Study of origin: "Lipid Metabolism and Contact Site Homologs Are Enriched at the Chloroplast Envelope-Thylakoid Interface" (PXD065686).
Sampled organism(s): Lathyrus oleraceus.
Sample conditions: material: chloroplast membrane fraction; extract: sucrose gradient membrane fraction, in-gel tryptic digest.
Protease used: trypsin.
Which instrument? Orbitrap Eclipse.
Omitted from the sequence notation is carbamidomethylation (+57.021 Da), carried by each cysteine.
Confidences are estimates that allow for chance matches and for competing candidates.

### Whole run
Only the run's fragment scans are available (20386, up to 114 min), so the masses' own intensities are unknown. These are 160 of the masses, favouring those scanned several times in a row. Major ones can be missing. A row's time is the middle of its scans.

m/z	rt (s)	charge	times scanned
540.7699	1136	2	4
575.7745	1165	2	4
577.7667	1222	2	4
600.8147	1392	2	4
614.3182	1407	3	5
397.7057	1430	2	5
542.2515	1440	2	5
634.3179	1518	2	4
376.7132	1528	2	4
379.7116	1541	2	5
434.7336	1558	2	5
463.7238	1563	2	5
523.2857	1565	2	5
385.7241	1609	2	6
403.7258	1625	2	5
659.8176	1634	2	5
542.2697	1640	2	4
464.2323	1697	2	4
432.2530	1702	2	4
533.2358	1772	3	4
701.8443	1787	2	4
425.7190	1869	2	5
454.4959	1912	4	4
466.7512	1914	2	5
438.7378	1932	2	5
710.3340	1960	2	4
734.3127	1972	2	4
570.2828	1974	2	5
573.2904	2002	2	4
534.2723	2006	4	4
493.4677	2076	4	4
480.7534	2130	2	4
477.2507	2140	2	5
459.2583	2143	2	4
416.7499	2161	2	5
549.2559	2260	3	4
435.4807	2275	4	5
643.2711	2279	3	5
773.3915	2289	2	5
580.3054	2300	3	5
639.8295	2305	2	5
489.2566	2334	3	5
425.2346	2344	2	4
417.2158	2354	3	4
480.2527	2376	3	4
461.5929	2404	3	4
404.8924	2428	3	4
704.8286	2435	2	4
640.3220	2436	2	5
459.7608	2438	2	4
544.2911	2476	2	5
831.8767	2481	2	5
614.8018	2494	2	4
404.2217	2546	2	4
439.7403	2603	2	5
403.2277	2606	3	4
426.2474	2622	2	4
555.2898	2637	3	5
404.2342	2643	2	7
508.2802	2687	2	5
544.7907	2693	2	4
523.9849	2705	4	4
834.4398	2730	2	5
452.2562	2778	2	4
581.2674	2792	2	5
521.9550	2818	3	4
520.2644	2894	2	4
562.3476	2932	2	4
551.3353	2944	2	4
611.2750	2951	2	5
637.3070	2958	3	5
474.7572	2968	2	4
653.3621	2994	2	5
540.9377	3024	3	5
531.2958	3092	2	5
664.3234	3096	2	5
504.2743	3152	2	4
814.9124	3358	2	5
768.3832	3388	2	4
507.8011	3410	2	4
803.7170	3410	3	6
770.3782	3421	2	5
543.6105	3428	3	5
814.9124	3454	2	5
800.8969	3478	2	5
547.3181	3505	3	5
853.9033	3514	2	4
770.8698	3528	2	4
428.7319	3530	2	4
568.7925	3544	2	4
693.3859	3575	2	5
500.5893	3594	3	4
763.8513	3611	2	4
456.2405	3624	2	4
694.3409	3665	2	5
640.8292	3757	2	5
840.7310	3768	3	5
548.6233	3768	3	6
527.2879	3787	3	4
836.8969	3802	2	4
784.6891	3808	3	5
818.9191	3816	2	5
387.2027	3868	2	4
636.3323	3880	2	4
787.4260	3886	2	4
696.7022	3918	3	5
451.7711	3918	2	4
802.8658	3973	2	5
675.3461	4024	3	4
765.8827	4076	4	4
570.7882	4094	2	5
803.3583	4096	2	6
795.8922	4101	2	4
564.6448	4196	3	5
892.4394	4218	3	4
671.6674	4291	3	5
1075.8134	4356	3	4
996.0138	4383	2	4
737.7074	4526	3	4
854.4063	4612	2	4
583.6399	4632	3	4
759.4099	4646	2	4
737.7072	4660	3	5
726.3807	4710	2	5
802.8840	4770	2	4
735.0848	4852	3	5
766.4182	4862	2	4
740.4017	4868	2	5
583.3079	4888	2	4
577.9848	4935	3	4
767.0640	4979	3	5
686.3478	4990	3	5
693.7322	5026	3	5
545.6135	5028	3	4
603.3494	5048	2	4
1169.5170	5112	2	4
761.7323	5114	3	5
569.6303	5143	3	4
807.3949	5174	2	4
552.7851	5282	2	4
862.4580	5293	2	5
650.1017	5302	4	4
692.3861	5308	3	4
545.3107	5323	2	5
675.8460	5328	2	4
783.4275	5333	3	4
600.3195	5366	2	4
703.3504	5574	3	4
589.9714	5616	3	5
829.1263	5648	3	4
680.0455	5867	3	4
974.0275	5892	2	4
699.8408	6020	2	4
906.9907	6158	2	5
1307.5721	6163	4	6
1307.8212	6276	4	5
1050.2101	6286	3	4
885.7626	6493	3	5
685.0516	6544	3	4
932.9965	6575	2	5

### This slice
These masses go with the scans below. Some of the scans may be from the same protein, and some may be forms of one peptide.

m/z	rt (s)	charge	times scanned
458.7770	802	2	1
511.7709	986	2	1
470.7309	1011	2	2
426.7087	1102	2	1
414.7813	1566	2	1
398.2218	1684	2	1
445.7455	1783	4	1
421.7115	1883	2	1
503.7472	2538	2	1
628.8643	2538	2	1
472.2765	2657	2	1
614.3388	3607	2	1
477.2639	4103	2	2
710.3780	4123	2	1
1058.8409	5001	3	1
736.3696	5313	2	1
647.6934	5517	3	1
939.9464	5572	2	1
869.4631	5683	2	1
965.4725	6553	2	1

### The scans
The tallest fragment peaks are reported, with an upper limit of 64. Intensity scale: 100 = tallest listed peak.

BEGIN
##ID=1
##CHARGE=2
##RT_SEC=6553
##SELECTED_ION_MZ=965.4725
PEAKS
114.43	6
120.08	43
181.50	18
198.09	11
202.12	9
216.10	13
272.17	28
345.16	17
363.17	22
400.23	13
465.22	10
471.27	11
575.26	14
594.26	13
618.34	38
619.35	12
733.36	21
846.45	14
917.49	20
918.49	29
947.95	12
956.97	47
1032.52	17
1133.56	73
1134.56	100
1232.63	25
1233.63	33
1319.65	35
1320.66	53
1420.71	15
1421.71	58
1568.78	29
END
Leading candidate: QSFFTSVTDALDFAQPR (0.99)
From: GATA-type transcription activator N-terminal domain-containing protein (KIW84_052150, A0A9D4WP18)
Identified fragments: 272.17: y2, 400.23: y3, 471.27: y4, 618.34: y5, 733.36: y6, 846.45: y7, 917.49: y8, 1032.52: y9, 1133.56: y10, 1232.63: y11, 1319.65: y12, 1420.71: y13, 216.10: b2, 363.17: b3, 198.09: b2-H2O, 345.16: b3-H2O, 594.26: b5-NH3, 956.97: p-NH3++, 120.08: imm F, 1134.56: y10 isotope, 1233.63: y11 isotope, 1320.66: y12 isotope

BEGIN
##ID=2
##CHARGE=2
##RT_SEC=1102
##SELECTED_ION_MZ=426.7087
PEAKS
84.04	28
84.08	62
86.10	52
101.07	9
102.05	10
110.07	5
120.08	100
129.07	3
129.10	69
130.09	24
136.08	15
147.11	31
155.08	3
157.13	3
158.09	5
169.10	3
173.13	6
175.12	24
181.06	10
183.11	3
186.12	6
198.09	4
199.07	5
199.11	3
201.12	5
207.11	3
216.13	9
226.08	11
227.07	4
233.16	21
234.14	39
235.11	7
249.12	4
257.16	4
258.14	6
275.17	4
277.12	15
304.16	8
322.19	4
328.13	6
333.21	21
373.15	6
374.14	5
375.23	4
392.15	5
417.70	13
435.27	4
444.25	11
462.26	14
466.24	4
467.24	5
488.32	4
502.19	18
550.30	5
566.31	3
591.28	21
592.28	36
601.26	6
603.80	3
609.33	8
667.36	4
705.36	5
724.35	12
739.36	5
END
Leading candidate: QDFEVSK (0.99)
From: CRAL-TRIO domain-containing protein (KIW84_041872, A0A9D4X9S3)
Identified fragments: 147.11: y1, 234.14: y2, 333.21: y3, 462.26: y4, 609.33: y5, 724.35: y6, 129.10: y1-H2O, 130.09: y1-NH3, 216.13: y2-H2O, 444.25: y4-H2O, 226.08: b2-H2O, 227.07: b2-NH3, 373.15: b3-H2O, 374.14: b3-NH3, 502.19: b4-H2O, 601.26: b5-H2O, 101.07: a1, 417.70: p-H2O++, 392.15: int(DFE), 84.04: imm E-H2O, 84.08: imm K-NH3, 102.05: imm E, 120.08: imm F

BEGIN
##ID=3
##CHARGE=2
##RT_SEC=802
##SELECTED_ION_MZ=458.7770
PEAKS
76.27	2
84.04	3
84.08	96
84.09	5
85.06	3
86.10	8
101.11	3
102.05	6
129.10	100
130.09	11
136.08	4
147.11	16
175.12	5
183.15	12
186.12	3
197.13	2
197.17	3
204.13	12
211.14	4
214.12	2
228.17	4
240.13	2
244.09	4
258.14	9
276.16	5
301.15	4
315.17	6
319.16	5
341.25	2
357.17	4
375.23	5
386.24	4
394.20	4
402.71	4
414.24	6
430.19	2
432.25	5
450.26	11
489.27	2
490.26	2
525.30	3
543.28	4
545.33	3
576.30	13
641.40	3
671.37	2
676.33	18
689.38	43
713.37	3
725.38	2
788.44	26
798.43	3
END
Leading candidate: KVLSNVEK (0.99)
From: Uncharacterized protein (KIW84_072900, A0A9D4ZXX7)
Identified fragments: 147.11: y1, 276.16: y2, 375.23: y3, 489.27: y4, 576.30: y5, 689.38: y6, 788.44: y7, 228.17: b2, 341.25: b3, 641.40: b6, 129.10: y1-H2O, 130.09: y1-NH3, 258.14: y2-H2O, 671.37: y6-H2O, 211.14: b2-NH3, 525.30: b5-NH3, 101.11: a1, 450.26: p-NH3++, 301.15: int(SNV), 315.17: int(LSN), 414.24: int(VLSN), 430.19: int(SNVE), 84.04: imm E-H2O, 84.08: imm K-NH3, 86.10: imm L/I, 102.05: imm E

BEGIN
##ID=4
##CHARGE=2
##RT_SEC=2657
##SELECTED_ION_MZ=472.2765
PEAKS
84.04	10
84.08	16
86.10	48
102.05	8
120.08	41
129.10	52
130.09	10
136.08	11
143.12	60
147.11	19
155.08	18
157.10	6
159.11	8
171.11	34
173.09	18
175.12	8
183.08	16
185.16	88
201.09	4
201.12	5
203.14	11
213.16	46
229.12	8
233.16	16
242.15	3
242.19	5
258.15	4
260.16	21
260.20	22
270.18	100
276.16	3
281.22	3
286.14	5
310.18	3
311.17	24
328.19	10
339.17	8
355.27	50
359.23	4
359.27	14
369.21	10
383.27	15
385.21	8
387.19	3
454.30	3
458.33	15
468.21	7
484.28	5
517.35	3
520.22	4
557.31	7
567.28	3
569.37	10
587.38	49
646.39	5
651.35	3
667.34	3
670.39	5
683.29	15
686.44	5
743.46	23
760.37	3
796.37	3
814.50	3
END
Leading candidate: EAGVEVVLK (0.99)
From: Protein ACTIVITY OF BC1 COMPLEX KINASE 8 (KIW84_052102, A0A9D4WR81)
Identified fragments: 147.11: y1, 260.20: y2, 359.27: y3, 458.33: y4, 587.38: y5, 686.44: y6, 743.46: y7, 814.50: y8, 201.09: b2, 129.10: y1-H2O, 130.09: y1-NH3, 242.19: y2-H2O, 569.37: y5-H2O, 183.08: b2-H2O, 339.17: b4-H2O, 468.21: b5-H2O, 567.28: b6-H2O, 102.05: a1, 173.09: a2, 286.14: int(GVE), 310.18: int(VEV-H2O), 328.19: int(VEV), 385.21: int(GVEV), 84.04: imm E-H2O, 84.08: imm K-NH3, 86.10: imm L/I

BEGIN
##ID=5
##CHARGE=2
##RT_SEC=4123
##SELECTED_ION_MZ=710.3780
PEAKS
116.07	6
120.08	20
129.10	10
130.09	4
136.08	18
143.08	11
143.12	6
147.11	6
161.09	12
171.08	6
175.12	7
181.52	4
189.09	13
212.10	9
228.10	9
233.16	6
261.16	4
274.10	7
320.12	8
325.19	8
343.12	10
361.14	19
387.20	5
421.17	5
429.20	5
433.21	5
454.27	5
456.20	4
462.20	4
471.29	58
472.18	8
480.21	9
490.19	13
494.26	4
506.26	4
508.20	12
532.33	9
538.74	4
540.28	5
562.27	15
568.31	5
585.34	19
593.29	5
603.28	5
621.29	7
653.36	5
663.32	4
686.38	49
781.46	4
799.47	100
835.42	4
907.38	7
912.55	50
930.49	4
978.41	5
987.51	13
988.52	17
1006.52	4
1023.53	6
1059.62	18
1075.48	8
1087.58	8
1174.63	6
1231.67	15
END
Leading candidate: STGDFILTNPNIK (0.99)
From: fructose-bisphosphatase (KIW84_072609, A0A9D4VLF1)
Identified fragments: 147.11: y1, 471.29: y4, 585.34: y5, 686.38: y6, 799.47: y7, 912.55: y8, 1059.62: y9, 1231.67: y11, 189.09: b2, 361.14: b4, 508.20: b5, 621.29: b6, 835.42: b8, 129.10: y1-H2O, 130.09: y1-NH3, 454.27: y4-NH3, 568.31: y5-NH3, 781.46: y7-H2O, 171.08: b2-H2O, 228.10: b3-H2O, 343.12: b4-H2O, 490.19: b5-H2O, 603.28: b6-H2O, 161.09: a2, 480.21: a5, 593.29: a6, 212.10: int(NP), 233.16: int(FI-CO), 261.16: int(FI), 274.10: int(TGD), 320.12: int(GDF), 325.19: int(PNI), 421.17: int(TGDF), 433.21: int(GDFI), 120.08: imm F

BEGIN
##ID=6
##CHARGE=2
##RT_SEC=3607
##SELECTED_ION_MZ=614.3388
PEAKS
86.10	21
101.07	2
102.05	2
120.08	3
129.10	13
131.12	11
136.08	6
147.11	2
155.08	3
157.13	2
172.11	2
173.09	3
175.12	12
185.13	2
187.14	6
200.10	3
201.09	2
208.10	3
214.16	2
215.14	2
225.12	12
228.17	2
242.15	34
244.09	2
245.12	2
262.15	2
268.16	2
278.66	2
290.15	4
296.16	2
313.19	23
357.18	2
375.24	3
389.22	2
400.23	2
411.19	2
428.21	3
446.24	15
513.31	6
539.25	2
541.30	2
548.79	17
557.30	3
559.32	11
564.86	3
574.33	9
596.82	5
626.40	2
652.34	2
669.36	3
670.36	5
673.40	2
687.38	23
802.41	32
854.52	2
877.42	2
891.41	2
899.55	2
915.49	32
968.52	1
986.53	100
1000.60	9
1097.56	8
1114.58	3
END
Leading candidate: IQAIDQLGVDR (0.50); or IQALDQLGVDR (0.50)
Mass alone cannot separate the I and L versions.
From: Protein ACTIVITY OF BC1 COMPLEX KINASE 8 (KIW84_052102, A0A9D4WR81)
Identified fragments (best match): 175.12: y1, 290.15: y2, 389.22: y3, 446.24: y4, 559.32: y5, 687.38: y6, 802.41: y7, 915.49: y8, 986.53: y9, 1114.58: y10, 242.15: b2, 313.19: b3, 541.30: b5, 669.36: b6, 670.36: y6-NH3, 968.52: y9-H2O, 1097.56: y10-NH3, 548.79: y10-H2O++, 225.12: b2-NH3, 296.16: b3-NH3, 652.34: b6-NH3, 214.16: a2, 157.13: int(AI-CO), 172.11: int(QA-CO), 185.13: int(AI), 200.10: int(QA), 244.09: int(DQ), 357.18: int(IDQ), 428.21: int(QAID), 86.10: imm L/I, 101.07: imm Q

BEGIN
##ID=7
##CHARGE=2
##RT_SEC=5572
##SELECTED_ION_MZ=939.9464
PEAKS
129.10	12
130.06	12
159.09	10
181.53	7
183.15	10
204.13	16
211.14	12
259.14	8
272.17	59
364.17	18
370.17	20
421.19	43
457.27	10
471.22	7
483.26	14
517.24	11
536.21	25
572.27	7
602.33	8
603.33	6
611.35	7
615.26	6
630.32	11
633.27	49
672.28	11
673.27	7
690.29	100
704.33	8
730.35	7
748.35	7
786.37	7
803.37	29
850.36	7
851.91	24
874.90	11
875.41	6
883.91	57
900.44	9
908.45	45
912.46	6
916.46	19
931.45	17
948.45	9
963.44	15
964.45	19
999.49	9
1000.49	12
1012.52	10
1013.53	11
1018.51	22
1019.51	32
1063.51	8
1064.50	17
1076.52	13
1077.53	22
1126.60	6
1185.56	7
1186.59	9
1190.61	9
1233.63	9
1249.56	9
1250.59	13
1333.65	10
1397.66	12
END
Leading candidate: not identified

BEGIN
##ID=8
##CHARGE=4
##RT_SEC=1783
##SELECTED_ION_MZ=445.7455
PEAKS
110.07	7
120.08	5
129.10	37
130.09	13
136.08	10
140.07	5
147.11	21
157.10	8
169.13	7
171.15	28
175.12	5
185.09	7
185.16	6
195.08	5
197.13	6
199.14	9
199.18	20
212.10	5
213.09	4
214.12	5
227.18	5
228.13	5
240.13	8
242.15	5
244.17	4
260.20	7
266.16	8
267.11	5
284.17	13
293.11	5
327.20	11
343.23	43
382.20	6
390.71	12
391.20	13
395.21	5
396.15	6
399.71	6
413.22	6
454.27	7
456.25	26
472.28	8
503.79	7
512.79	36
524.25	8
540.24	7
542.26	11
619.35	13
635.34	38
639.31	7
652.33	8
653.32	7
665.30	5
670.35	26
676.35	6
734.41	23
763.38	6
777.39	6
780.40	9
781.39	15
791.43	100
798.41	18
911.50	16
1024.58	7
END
Leading candidate: VVQTDGGVLLQKEEHK (0.99)
From: Plastid-lipid-associated protein 8 (KIW84_060874, A0A9D4W436)
Identified fragments: 147.11: y1, 284.17: y2, 413.22: y3, 542.26: y4, 670.35: y5, 798.41: y6, 399.71: y6++, 911.50: y7, 456.25: y7++, 1024.58: y8, 512.79: y8++, 619.35: y11++, 199.14: b2, 327.20: b3, 129.10: y1-H2O, 130.09: y1-NH3, 266.16: y2-H2O, 395.21: y3-H2O, 524.25: y4-H2O, 780.40: y6-H2O, 781.39: y6-NH3, 390.71: y6-H2O++, 391.20: y6-NH3++, 503.79: y8-H2O++, 639.31: b7-H2O, 171.15: a2, 157.10: int(GV), 199.18: int(LL-CO), 214.12: int(GGV), 227.18: int(LL), 228.13: int(VQ), 242.15: int(LQ), 267.11: int(EH), 396.15: int(EEH), 110.07: imm H

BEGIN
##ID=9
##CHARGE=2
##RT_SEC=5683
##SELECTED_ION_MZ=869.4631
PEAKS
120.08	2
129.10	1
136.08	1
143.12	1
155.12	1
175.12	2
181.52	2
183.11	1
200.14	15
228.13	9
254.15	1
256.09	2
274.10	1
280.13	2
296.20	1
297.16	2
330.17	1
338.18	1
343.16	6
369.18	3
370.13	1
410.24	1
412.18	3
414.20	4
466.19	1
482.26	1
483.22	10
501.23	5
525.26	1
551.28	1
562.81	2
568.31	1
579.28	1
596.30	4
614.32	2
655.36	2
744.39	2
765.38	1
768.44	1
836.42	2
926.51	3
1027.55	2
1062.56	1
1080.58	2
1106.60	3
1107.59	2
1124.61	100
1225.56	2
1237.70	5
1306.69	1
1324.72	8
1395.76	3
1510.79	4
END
Leading candidate: NIDASIPTGTIFGIYR (0.99)
From: fructose-bisphosphatase (KIW84_072609, A0A9D4VLF1)
Identified fragments: 175.12: y1, 338.18: y2, 655.36: y5, 768.44: y6, 926.51: y8, 1027.55: y9, 1124.61: y10, 562.81: y10++, 1237.70: y11, 1324.72: y12, 1395.76: y13, 1510.79: y14, 228.13: b2, 343.16: b3, 414.20: b4, 501.23: b5, 614.32: b6, 1106.60: y10-H2O, 1107.59: y10-NH3, 483.22: b5-H2O, 596.30: b6-H2O, 200.14: a2, 256.09: int(DAS-H2O), 274.10: int(DAS), 120.08: imm F, 136.08: imm Y

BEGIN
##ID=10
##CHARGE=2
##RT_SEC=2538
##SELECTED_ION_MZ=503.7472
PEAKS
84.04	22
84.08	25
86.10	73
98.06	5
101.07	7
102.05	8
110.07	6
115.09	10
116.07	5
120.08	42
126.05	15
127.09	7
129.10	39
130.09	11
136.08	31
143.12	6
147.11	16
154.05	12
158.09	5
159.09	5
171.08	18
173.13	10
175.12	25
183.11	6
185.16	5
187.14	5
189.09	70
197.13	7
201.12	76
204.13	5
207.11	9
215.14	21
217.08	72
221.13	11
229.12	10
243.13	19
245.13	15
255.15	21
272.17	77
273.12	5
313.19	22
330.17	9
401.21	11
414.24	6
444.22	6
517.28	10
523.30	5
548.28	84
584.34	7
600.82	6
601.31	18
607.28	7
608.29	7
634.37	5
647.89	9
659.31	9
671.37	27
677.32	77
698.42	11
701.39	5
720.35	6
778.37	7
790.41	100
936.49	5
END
Leading candidate: SELEFEPR (0.99)
From: Dolichyl-diphosphooligosaccharide--protein glycosyltransferase subunit 1 (KIW84_064948, A0A9D4WD63)
Identified fragments: 175.12: y1, 272.17: y2, 401.21: y3, 548.28: y4, 677.32: y5, 790.41: y6, 217.08: b2, 330.17: b3, 158.09: y1-NH3, 255.15: y2-NH3, 659.31: y5-H2O, 189.09: a2, 215.14: int(EL-CO), 243.13: int(EL), 84.04: imm E-H2O, 86.10: imm L/I, 102.05: imm E, 120.08: imm F

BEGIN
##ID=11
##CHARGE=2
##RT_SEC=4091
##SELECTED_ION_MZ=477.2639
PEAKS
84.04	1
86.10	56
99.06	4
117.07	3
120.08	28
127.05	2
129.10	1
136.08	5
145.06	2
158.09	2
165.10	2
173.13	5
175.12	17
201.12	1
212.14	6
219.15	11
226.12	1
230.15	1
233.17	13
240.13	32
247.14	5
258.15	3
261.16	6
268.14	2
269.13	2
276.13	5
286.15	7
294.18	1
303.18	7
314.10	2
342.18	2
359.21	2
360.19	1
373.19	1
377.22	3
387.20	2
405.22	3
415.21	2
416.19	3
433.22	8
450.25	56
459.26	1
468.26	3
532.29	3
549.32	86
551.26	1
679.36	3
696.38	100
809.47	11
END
Leading candidate: GSLFVFQR (0.99)
From: Plastid-lipid-associated protein 8 (KIW84_060874, A0A9D4W436)
Identified fragments: 175.12: y1, 303.18: y2, 450.25: y3, 549.32: y4, 696.38: y5, 809.47: y6, 145.06: b2, 258.15: b3, 405.22: b4, 158.09: y1-NH3, 286.15: y2-NH3, 433.22: y3-NH3, 532.29: y4-NH3, 679.36: y5-NH3, 127.05: b2-H2O, 240.13: b3-H2O, 387.20: b4-H2O, 117.07: a2, 230.15: a3, 377.22: a4, 468.26: p-H2O++, 173.13: int(SL-CO), 201.12: int(SL), 219.15: int(FV-CO), 233.17: int(LF-CO), 247.14: int(FV), 261.16: int(LF), 276.13: int(FQ), 84.04: imm Q-NH3, 86.10: imm L/I, 120.08: imm F

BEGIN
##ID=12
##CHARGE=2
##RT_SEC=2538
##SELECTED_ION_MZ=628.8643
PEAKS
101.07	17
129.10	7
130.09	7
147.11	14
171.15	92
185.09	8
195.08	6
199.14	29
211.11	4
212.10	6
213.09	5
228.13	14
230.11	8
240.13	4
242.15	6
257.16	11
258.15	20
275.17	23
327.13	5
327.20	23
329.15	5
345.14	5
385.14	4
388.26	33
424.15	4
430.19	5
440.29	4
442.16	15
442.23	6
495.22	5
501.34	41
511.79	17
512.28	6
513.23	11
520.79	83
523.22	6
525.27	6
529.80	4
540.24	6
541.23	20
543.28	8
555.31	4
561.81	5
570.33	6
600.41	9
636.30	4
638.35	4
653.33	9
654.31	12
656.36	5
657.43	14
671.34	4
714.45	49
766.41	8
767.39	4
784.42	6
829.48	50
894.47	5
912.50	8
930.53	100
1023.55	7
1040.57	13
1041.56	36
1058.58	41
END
Compared with scan 8, this peptide measures about 523.24 Da lighter. The peaks in common include that scan's b2, b3 and y1. Shifted by that mass: that scan's y6 to 275.17 (y2 here), y7 to 388.26 (y3 here), y8 to 501.34 (y4 here).
Leading candidate: VVQTDGGVLLQK (0.99)
From: Plastid-lipid-associated protein 8 (KIW84_060874, A0A9D4W436)
Identified fragments: 147.11: y1, 275.17: y2, 388.26: y3, 501.34: y4, 600.41: y5, 657.43: y6, 714.45: y7, 829.48: y8, 930.53: y9, 1058.58: y10, 529.80: y10++, 199.14: b2, 327.20: b3, 543.28: b5, 129.10: y1-H2O, 130.09: y1-NH3, 257.16: y2-H2O, 258.15: y2-NH3, 1040.57: y10-H2O, 1041.56: y10-NH3, 520.79: y10-H2O++, 570.33: y11-H2O++, 525.27: b5-H2O, 171.15: a2, 212.10: int(QT-H2O), 228.13: int(VQ), 230.11: int(QT), 242.15: int(LQ), 327.13: int(QTD-H2O), 329.15: int(DGGV), 345.14: int(QTD), 101.07: imm Q

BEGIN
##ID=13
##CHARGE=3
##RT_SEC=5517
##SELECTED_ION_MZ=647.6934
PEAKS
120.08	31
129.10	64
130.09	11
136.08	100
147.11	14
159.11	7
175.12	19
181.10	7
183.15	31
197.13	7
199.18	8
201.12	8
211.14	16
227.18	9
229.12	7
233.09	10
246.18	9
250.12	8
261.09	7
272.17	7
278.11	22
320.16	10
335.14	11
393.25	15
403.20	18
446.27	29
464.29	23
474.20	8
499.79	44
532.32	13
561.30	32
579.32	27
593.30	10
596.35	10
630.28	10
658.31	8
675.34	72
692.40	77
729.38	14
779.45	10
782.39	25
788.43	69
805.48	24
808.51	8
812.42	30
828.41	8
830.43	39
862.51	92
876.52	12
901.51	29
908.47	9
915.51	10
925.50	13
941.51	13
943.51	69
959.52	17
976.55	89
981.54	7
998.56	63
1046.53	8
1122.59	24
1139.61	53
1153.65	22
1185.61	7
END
Leading candidate: none found
Seems to contain ions of: GVYNGLLDAFVK (2+), giving 147.11: y1, 246.18: y2, 320.16: b3, 393.25: y3, 464.29: y4, 579.32: y5, 692.40: y6, 805.48: y7, 862.51: y8, 976.55: y9, 1139.61: y10

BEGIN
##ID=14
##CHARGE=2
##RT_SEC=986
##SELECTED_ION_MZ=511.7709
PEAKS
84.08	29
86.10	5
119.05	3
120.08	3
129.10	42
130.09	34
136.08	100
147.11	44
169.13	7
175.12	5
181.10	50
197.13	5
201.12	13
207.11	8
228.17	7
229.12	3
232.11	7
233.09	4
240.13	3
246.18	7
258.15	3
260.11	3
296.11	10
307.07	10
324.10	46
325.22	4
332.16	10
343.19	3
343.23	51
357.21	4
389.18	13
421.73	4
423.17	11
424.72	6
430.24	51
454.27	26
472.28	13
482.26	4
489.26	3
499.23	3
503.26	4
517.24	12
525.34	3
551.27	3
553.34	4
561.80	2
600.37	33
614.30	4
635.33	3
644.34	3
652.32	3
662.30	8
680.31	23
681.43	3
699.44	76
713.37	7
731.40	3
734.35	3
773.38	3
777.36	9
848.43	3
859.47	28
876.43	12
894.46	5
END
Leading candidate: YCVKEPVK (0.99)
From: Plastid-lipid-associated protein 8 (KIW84_060874, A0A9D4W436)
Identified fragments: 147.11: y1, 246.18: y2, 343.23: y3, 472.28: y4, 600.37: y5, 699.44: y6, 859.47: y7, 430.24: y7++, 324.10: b2, 423.17: b3, 551.27: b4, 680.31: b5, 777.36: b6, 389.18: b6++, 876.43: b7, 129.10: y1-H2O, 130.09: y1-NH3, 228.17: y2-H2O, 325.22: y3-H2O, 454.27: y4-H2O, 681.43: y6-H2O, 421.73: y7-NH3++, 662.30: b5-H2O, 296.11: a2, 652.32: a5, 848.43: a7, 503.26: p-NH3++, 169.13: int(PV-CO), 197.13: int(PV), 232.11: int(CV-CO), 240.13: int(KE-H2O), 258.15: int(KE), 260.11: int(CV), 357.21: int(VKE), 517.24: int(CVKE), 84.08: imm K-NH3, 136.08: imm Y

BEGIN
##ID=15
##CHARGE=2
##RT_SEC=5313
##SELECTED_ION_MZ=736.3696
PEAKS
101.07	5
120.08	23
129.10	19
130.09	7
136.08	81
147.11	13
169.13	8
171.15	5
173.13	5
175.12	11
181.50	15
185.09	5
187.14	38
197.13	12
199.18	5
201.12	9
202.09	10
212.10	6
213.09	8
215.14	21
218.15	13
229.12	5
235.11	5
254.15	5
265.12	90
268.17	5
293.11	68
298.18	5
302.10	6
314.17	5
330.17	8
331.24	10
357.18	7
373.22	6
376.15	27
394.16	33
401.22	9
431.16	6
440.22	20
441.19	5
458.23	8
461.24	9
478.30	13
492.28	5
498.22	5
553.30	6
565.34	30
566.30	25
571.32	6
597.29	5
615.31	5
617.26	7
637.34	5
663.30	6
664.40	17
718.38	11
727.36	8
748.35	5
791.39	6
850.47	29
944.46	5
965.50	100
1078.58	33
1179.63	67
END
Leading candidate: YETIDDAVSFLAK (0.99)
From: Chlororespiratory reduction 7 (KIW84_011709, A0A9D5GVE6)
Identified fragments: 147.11: y1, 218.15: y2, 331.24: y3, 478.30: y4, 565.34: y5, 664.40: y6, 850.47: y8, 965.50: y9, 1078.58: y10, 1179.63: y11, 293.11: b2, 394.16: b3, 129.10: y1-H2O, 130.09: y1-NH3, 201.12: y2-NH3, 376.15: b3-H2O, 265.12: a2, 727.36: p-H2O++, 187.14: int(TI-CO), 197.13: int(TI-H2O), 215.14: int(TI), 229.12: int(ID), 235.11: int(SF), 302.10: int(DDA), 330.17: int(TID), 120.08: imm F, 136.08: imm Y

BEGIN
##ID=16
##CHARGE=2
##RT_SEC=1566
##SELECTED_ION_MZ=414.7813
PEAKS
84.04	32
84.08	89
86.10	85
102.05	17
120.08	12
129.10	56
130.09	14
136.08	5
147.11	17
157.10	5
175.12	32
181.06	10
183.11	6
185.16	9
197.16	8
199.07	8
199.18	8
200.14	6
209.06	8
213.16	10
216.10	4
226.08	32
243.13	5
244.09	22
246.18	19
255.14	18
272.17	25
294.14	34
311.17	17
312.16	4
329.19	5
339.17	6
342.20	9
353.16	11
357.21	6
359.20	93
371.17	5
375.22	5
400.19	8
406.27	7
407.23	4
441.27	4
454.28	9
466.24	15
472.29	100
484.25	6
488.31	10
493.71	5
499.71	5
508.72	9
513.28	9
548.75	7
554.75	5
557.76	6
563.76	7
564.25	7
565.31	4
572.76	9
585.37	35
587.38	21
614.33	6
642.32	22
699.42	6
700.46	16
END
Leading candidate: KLVLEVK (0.99)
From: CRAL-TRIO domain-containing protein (KIW84_041872, A0A9D4X9S3)
Identified fragments: 147.11: y1, 246.18: y2, 375.22: y3, 488.31: y4, 587.38: y5, 700.46: y6, 129.10: y1-H2O, 130.09: y1-NH3, 357.21: y3-H2O, 406.27: p-NH3++, 84.04: imm E-H2O, 84.08: imm K-NH3, 86.10: imm L/I, 102.05: imm E
Another precursor seems to contribute: ENILSPR (2+), giving 175.12: y1, 244.09: b2, 272.17: y2, 359.20: y3, 472.29: y4, 585.37: y5, 699.42: y6

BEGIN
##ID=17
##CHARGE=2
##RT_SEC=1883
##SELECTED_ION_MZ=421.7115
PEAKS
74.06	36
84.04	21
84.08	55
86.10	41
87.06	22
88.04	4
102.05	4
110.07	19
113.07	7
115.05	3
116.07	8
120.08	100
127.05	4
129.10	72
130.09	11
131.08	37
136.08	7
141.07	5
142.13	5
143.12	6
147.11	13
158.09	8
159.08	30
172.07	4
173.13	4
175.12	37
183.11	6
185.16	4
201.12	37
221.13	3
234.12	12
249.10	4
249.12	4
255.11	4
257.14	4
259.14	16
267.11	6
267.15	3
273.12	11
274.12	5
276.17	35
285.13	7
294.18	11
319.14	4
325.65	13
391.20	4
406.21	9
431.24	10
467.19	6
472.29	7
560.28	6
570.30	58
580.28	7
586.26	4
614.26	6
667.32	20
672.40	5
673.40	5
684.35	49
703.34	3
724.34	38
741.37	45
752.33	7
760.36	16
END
Leading candidate: TGNFFTR (0.99)
From: GATA-type transcription activator N-terminal domain-containing protein (KIW84_052150, A0A9D4WP18)
Identified fragments: 175.12: y1, 276.17: y2, 570.30: y4, 684.35: y5, 741.37: y6, 159.08: b2, 273.12: b3, 158.09: y1-NH3, 259.14: y2-NH3, 406.21: y3-NH3, 667.32: y5-NH3, 724.34: y6-NH3, 141.07: b2-H2O, 255.11: b3-H2O, 74.06: a1, 131.08: a2, 172.07: int(GN), 221.13: int(FT-CO), 249.12: int(FT), 319.14: int(GNF), 87.06: imm N, 120.08: imm F

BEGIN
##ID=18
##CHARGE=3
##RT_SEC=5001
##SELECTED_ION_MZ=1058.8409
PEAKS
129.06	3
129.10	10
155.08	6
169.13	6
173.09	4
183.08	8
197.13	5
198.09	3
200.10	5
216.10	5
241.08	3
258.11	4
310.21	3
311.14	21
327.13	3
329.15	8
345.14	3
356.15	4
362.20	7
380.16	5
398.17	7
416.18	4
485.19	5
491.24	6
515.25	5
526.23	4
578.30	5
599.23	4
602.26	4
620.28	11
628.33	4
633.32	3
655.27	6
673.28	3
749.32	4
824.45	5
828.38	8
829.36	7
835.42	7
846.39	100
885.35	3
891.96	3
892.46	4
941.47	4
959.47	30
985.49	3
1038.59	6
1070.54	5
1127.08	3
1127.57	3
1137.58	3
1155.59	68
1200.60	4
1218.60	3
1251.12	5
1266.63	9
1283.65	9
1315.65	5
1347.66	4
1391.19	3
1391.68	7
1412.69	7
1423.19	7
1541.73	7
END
Leading candidate: unidentified
Seems to contain ions of: EAQSQETM(+15.99)IEEVLKEEQPVLPEEENTK (3+), giving 329.15: b3, 362.20: y3, 416.18: b4, 491.24: y4, 620.28: y5, 673.28: b6, 846.39: y7, 959.47: y8, 1155.59: y10, 1283.65: y11, 1412.69: y12, 1541.73: y13

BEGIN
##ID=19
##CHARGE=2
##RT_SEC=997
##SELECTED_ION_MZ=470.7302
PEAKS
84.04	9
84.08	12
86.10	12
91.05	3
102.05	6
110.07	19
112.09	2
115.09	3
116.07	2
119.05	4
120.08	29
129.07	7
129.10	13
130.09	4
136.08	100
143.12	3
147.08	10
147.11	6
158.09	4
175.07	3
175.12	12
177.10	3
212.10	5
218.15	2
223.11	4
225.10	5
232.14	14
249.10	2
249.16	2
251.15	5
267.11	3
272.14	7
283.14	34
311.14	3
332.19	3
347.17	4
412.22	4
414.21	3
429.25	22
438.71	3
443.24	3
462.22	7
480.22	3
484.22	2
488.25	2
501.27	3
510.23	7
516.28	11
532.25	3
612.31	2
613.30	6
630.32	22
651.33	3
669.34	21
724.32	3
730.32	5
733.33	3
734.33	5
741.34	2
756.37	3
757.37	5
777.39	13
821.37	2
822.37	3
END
Leading candidate: YFNSPNAK (0.99)
From: Protein disulfide-isomerase (KIW84_052612, A0A9D4WP68)
Identified fragments: 147.11: y1, 218.15: y2, 332.19: y3, 429.25: y4, 516.28: y5, 630.32: y6, 777.39: y7, 311.14: b2, 129.10: y1-H2O, 130.09: y1-NH3, 412.22: y4-NH3, 612.31: y6-H2O, 613.30: y6-NH3, 283.14: a2, 212.10: int(PN), 84.08: imm K-NH3, 120.08: imm F, 136.08: imm Y

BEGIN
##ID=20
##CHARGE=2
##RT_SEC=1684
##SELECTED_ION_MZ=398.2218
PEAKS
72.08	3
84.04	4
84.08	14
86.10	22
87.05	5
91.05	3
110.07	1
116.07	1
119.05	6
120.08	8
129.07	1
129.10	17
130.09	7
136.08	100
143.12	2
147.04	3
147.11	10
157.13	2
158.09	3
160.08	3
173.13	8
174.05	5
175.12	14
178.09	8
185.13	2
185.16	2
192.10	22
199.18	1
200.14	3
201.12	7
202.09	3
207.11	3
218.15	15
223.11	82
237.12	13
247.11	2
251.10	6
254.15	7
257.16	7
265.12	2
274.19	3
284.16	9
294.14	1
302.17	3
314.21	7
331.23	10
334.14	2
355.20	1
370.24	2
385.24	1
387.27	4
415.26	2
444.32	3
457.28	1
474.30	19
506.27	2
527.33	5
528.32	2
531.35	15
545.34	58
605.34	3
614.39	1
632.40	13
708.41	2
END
Leading candidate: SYASLVR (0.99)
From: CRAL-TRIO domain-containing protein (KIW84_041872, A0A9D4X9S3)
Identified fragments: 175.12: y1, 274.19: y2, 387.27: y3, 474.30: y4, 545.34: y5, 708.41: y6, 251.10: b2, 158.09: y1-NH3, 257.16: y2-NH3, 370.24: y3-NH3, 457.28: y4-NH3, 527.33: y5-H2O, 528.32: y5-NH3, 223.11: a2, 294.14: a3, 173.13: int(SL-CO), 201.12: int(SL), 72.08: imm V, 86.10: imm L/I, 136.08: imm Y

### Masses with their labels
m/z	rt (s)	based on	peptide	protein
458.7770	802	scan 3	KVLSNVEK	Uncharacterized protein (A0A9D4ZXX7)
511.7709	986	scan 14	YCVKEPVK	Plastid-lipid-associated protein 8 (A0A9D4W436)
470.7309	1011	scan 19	YFNSPNAK	Protein disulfide-isomerase (A0A9D4WP68)
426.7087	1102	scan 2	QDFEVSK	CRAL-TRIO domain-containing protein (A0A9D4X9S3)
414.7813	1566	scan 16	KLVLEVK	CRAL-TRIO domain-containing protein (A0A9D4X9S3)
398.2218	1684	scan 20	SYASLVR	CRAL-TRIO domain-containing protein (A0A9D4X9S3)
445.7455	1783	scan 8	VVQTDGGVLLQKEEHK	Plastid-lipid-associated protein 8 (A0A9D4W436)
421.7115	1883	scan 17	TGNFFTR	GATA-type transcription activator N-terminal domain-containing protein (A0A9D4WP18)
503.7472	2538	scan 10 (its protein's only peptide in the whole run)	SELEFEPR	Dolichyl-diphosphooligosaccharide--protein glycosyltransferase subunit 1 (A0A9D4WD63) (rests on one peptide)
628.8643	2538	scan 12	VVQTDGGVLLQK	Plastid-lipid-associated protein 8 (A0A9D4W436)
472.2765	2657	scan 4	EAGVEVVLK	Protein ACTIVITY OF BC1 COMPLEX KINASE 8 (A0A9D4WR81)
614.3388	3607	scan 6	IQAIDQLGVDR (I or L uncertain)	Protein ACTIVITY OF BC1 COMPLEX KINASE 8 (A0A9D4WR81)
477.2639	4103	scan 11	GSLFVFQR	Plastid-lipid-associated protein 8 (A0A9D4W436)
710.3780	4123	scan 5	STGDFILTNPNIK	fructose-bisphosphatase (A0A9D4VLF1)
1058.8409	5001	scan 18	unlabelled	-
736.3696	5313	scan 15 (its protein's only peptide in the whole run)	YETIDDAVSFLAK	Chlororespiratory reduction 7 (A0A9D5GVE6) (rests on one peptide)
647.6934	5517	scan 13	unlabelled	-
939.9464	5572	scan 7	unlabelled	-
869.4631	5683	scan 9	NIDASIPTGTIFGIYR	fructose-bisphosphatase (A0A9D4VLF1)
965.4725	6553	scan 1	QSFFTSVTDALDFAQPR	GATA-type transcription activator N-terminal domain-containing protein (A0A9D4WP18)

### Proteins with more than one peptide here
- Scans 1 and 17: 2 peptides of GATA-type transcription activator N-terminal domain-containing protein (KIW84_052150, A0A9D4WP18). These scans cover residues 52-68 and 160-166 of its 172 residues.
- Scans 2, 16 and 20: 3 peptides of CRAL-TRIO domain-containing protein (KIW84_041872, A0A9D4X9S3). These scans cover residues 44-50, 99-105 and 232-238 of its 261 residues.
- Scans 4 and 6: 2 peptides of Protein ACTIVITY OF BC1 COMPLEX KINASE 8 (KIW84_052102, A0A9D4WR81). These scans cover residues 402-412 and 614-622 of its 743 residues.
- Scans 5 and 9: 2 peptides of fructose-bisphosphatase (KIW84_072609, A0A9D4VLF1). These scans cover residues 207-222 and 277-289 of its 426 residues.
- Scans 8, 11, 12 and 14: 4 peptides of Plastid-lipid-associated protein 8 (KIW84_060874, A0A9D4W436). These scans cover residues 67-82, 94-101 and 221-228 of its 229 residues.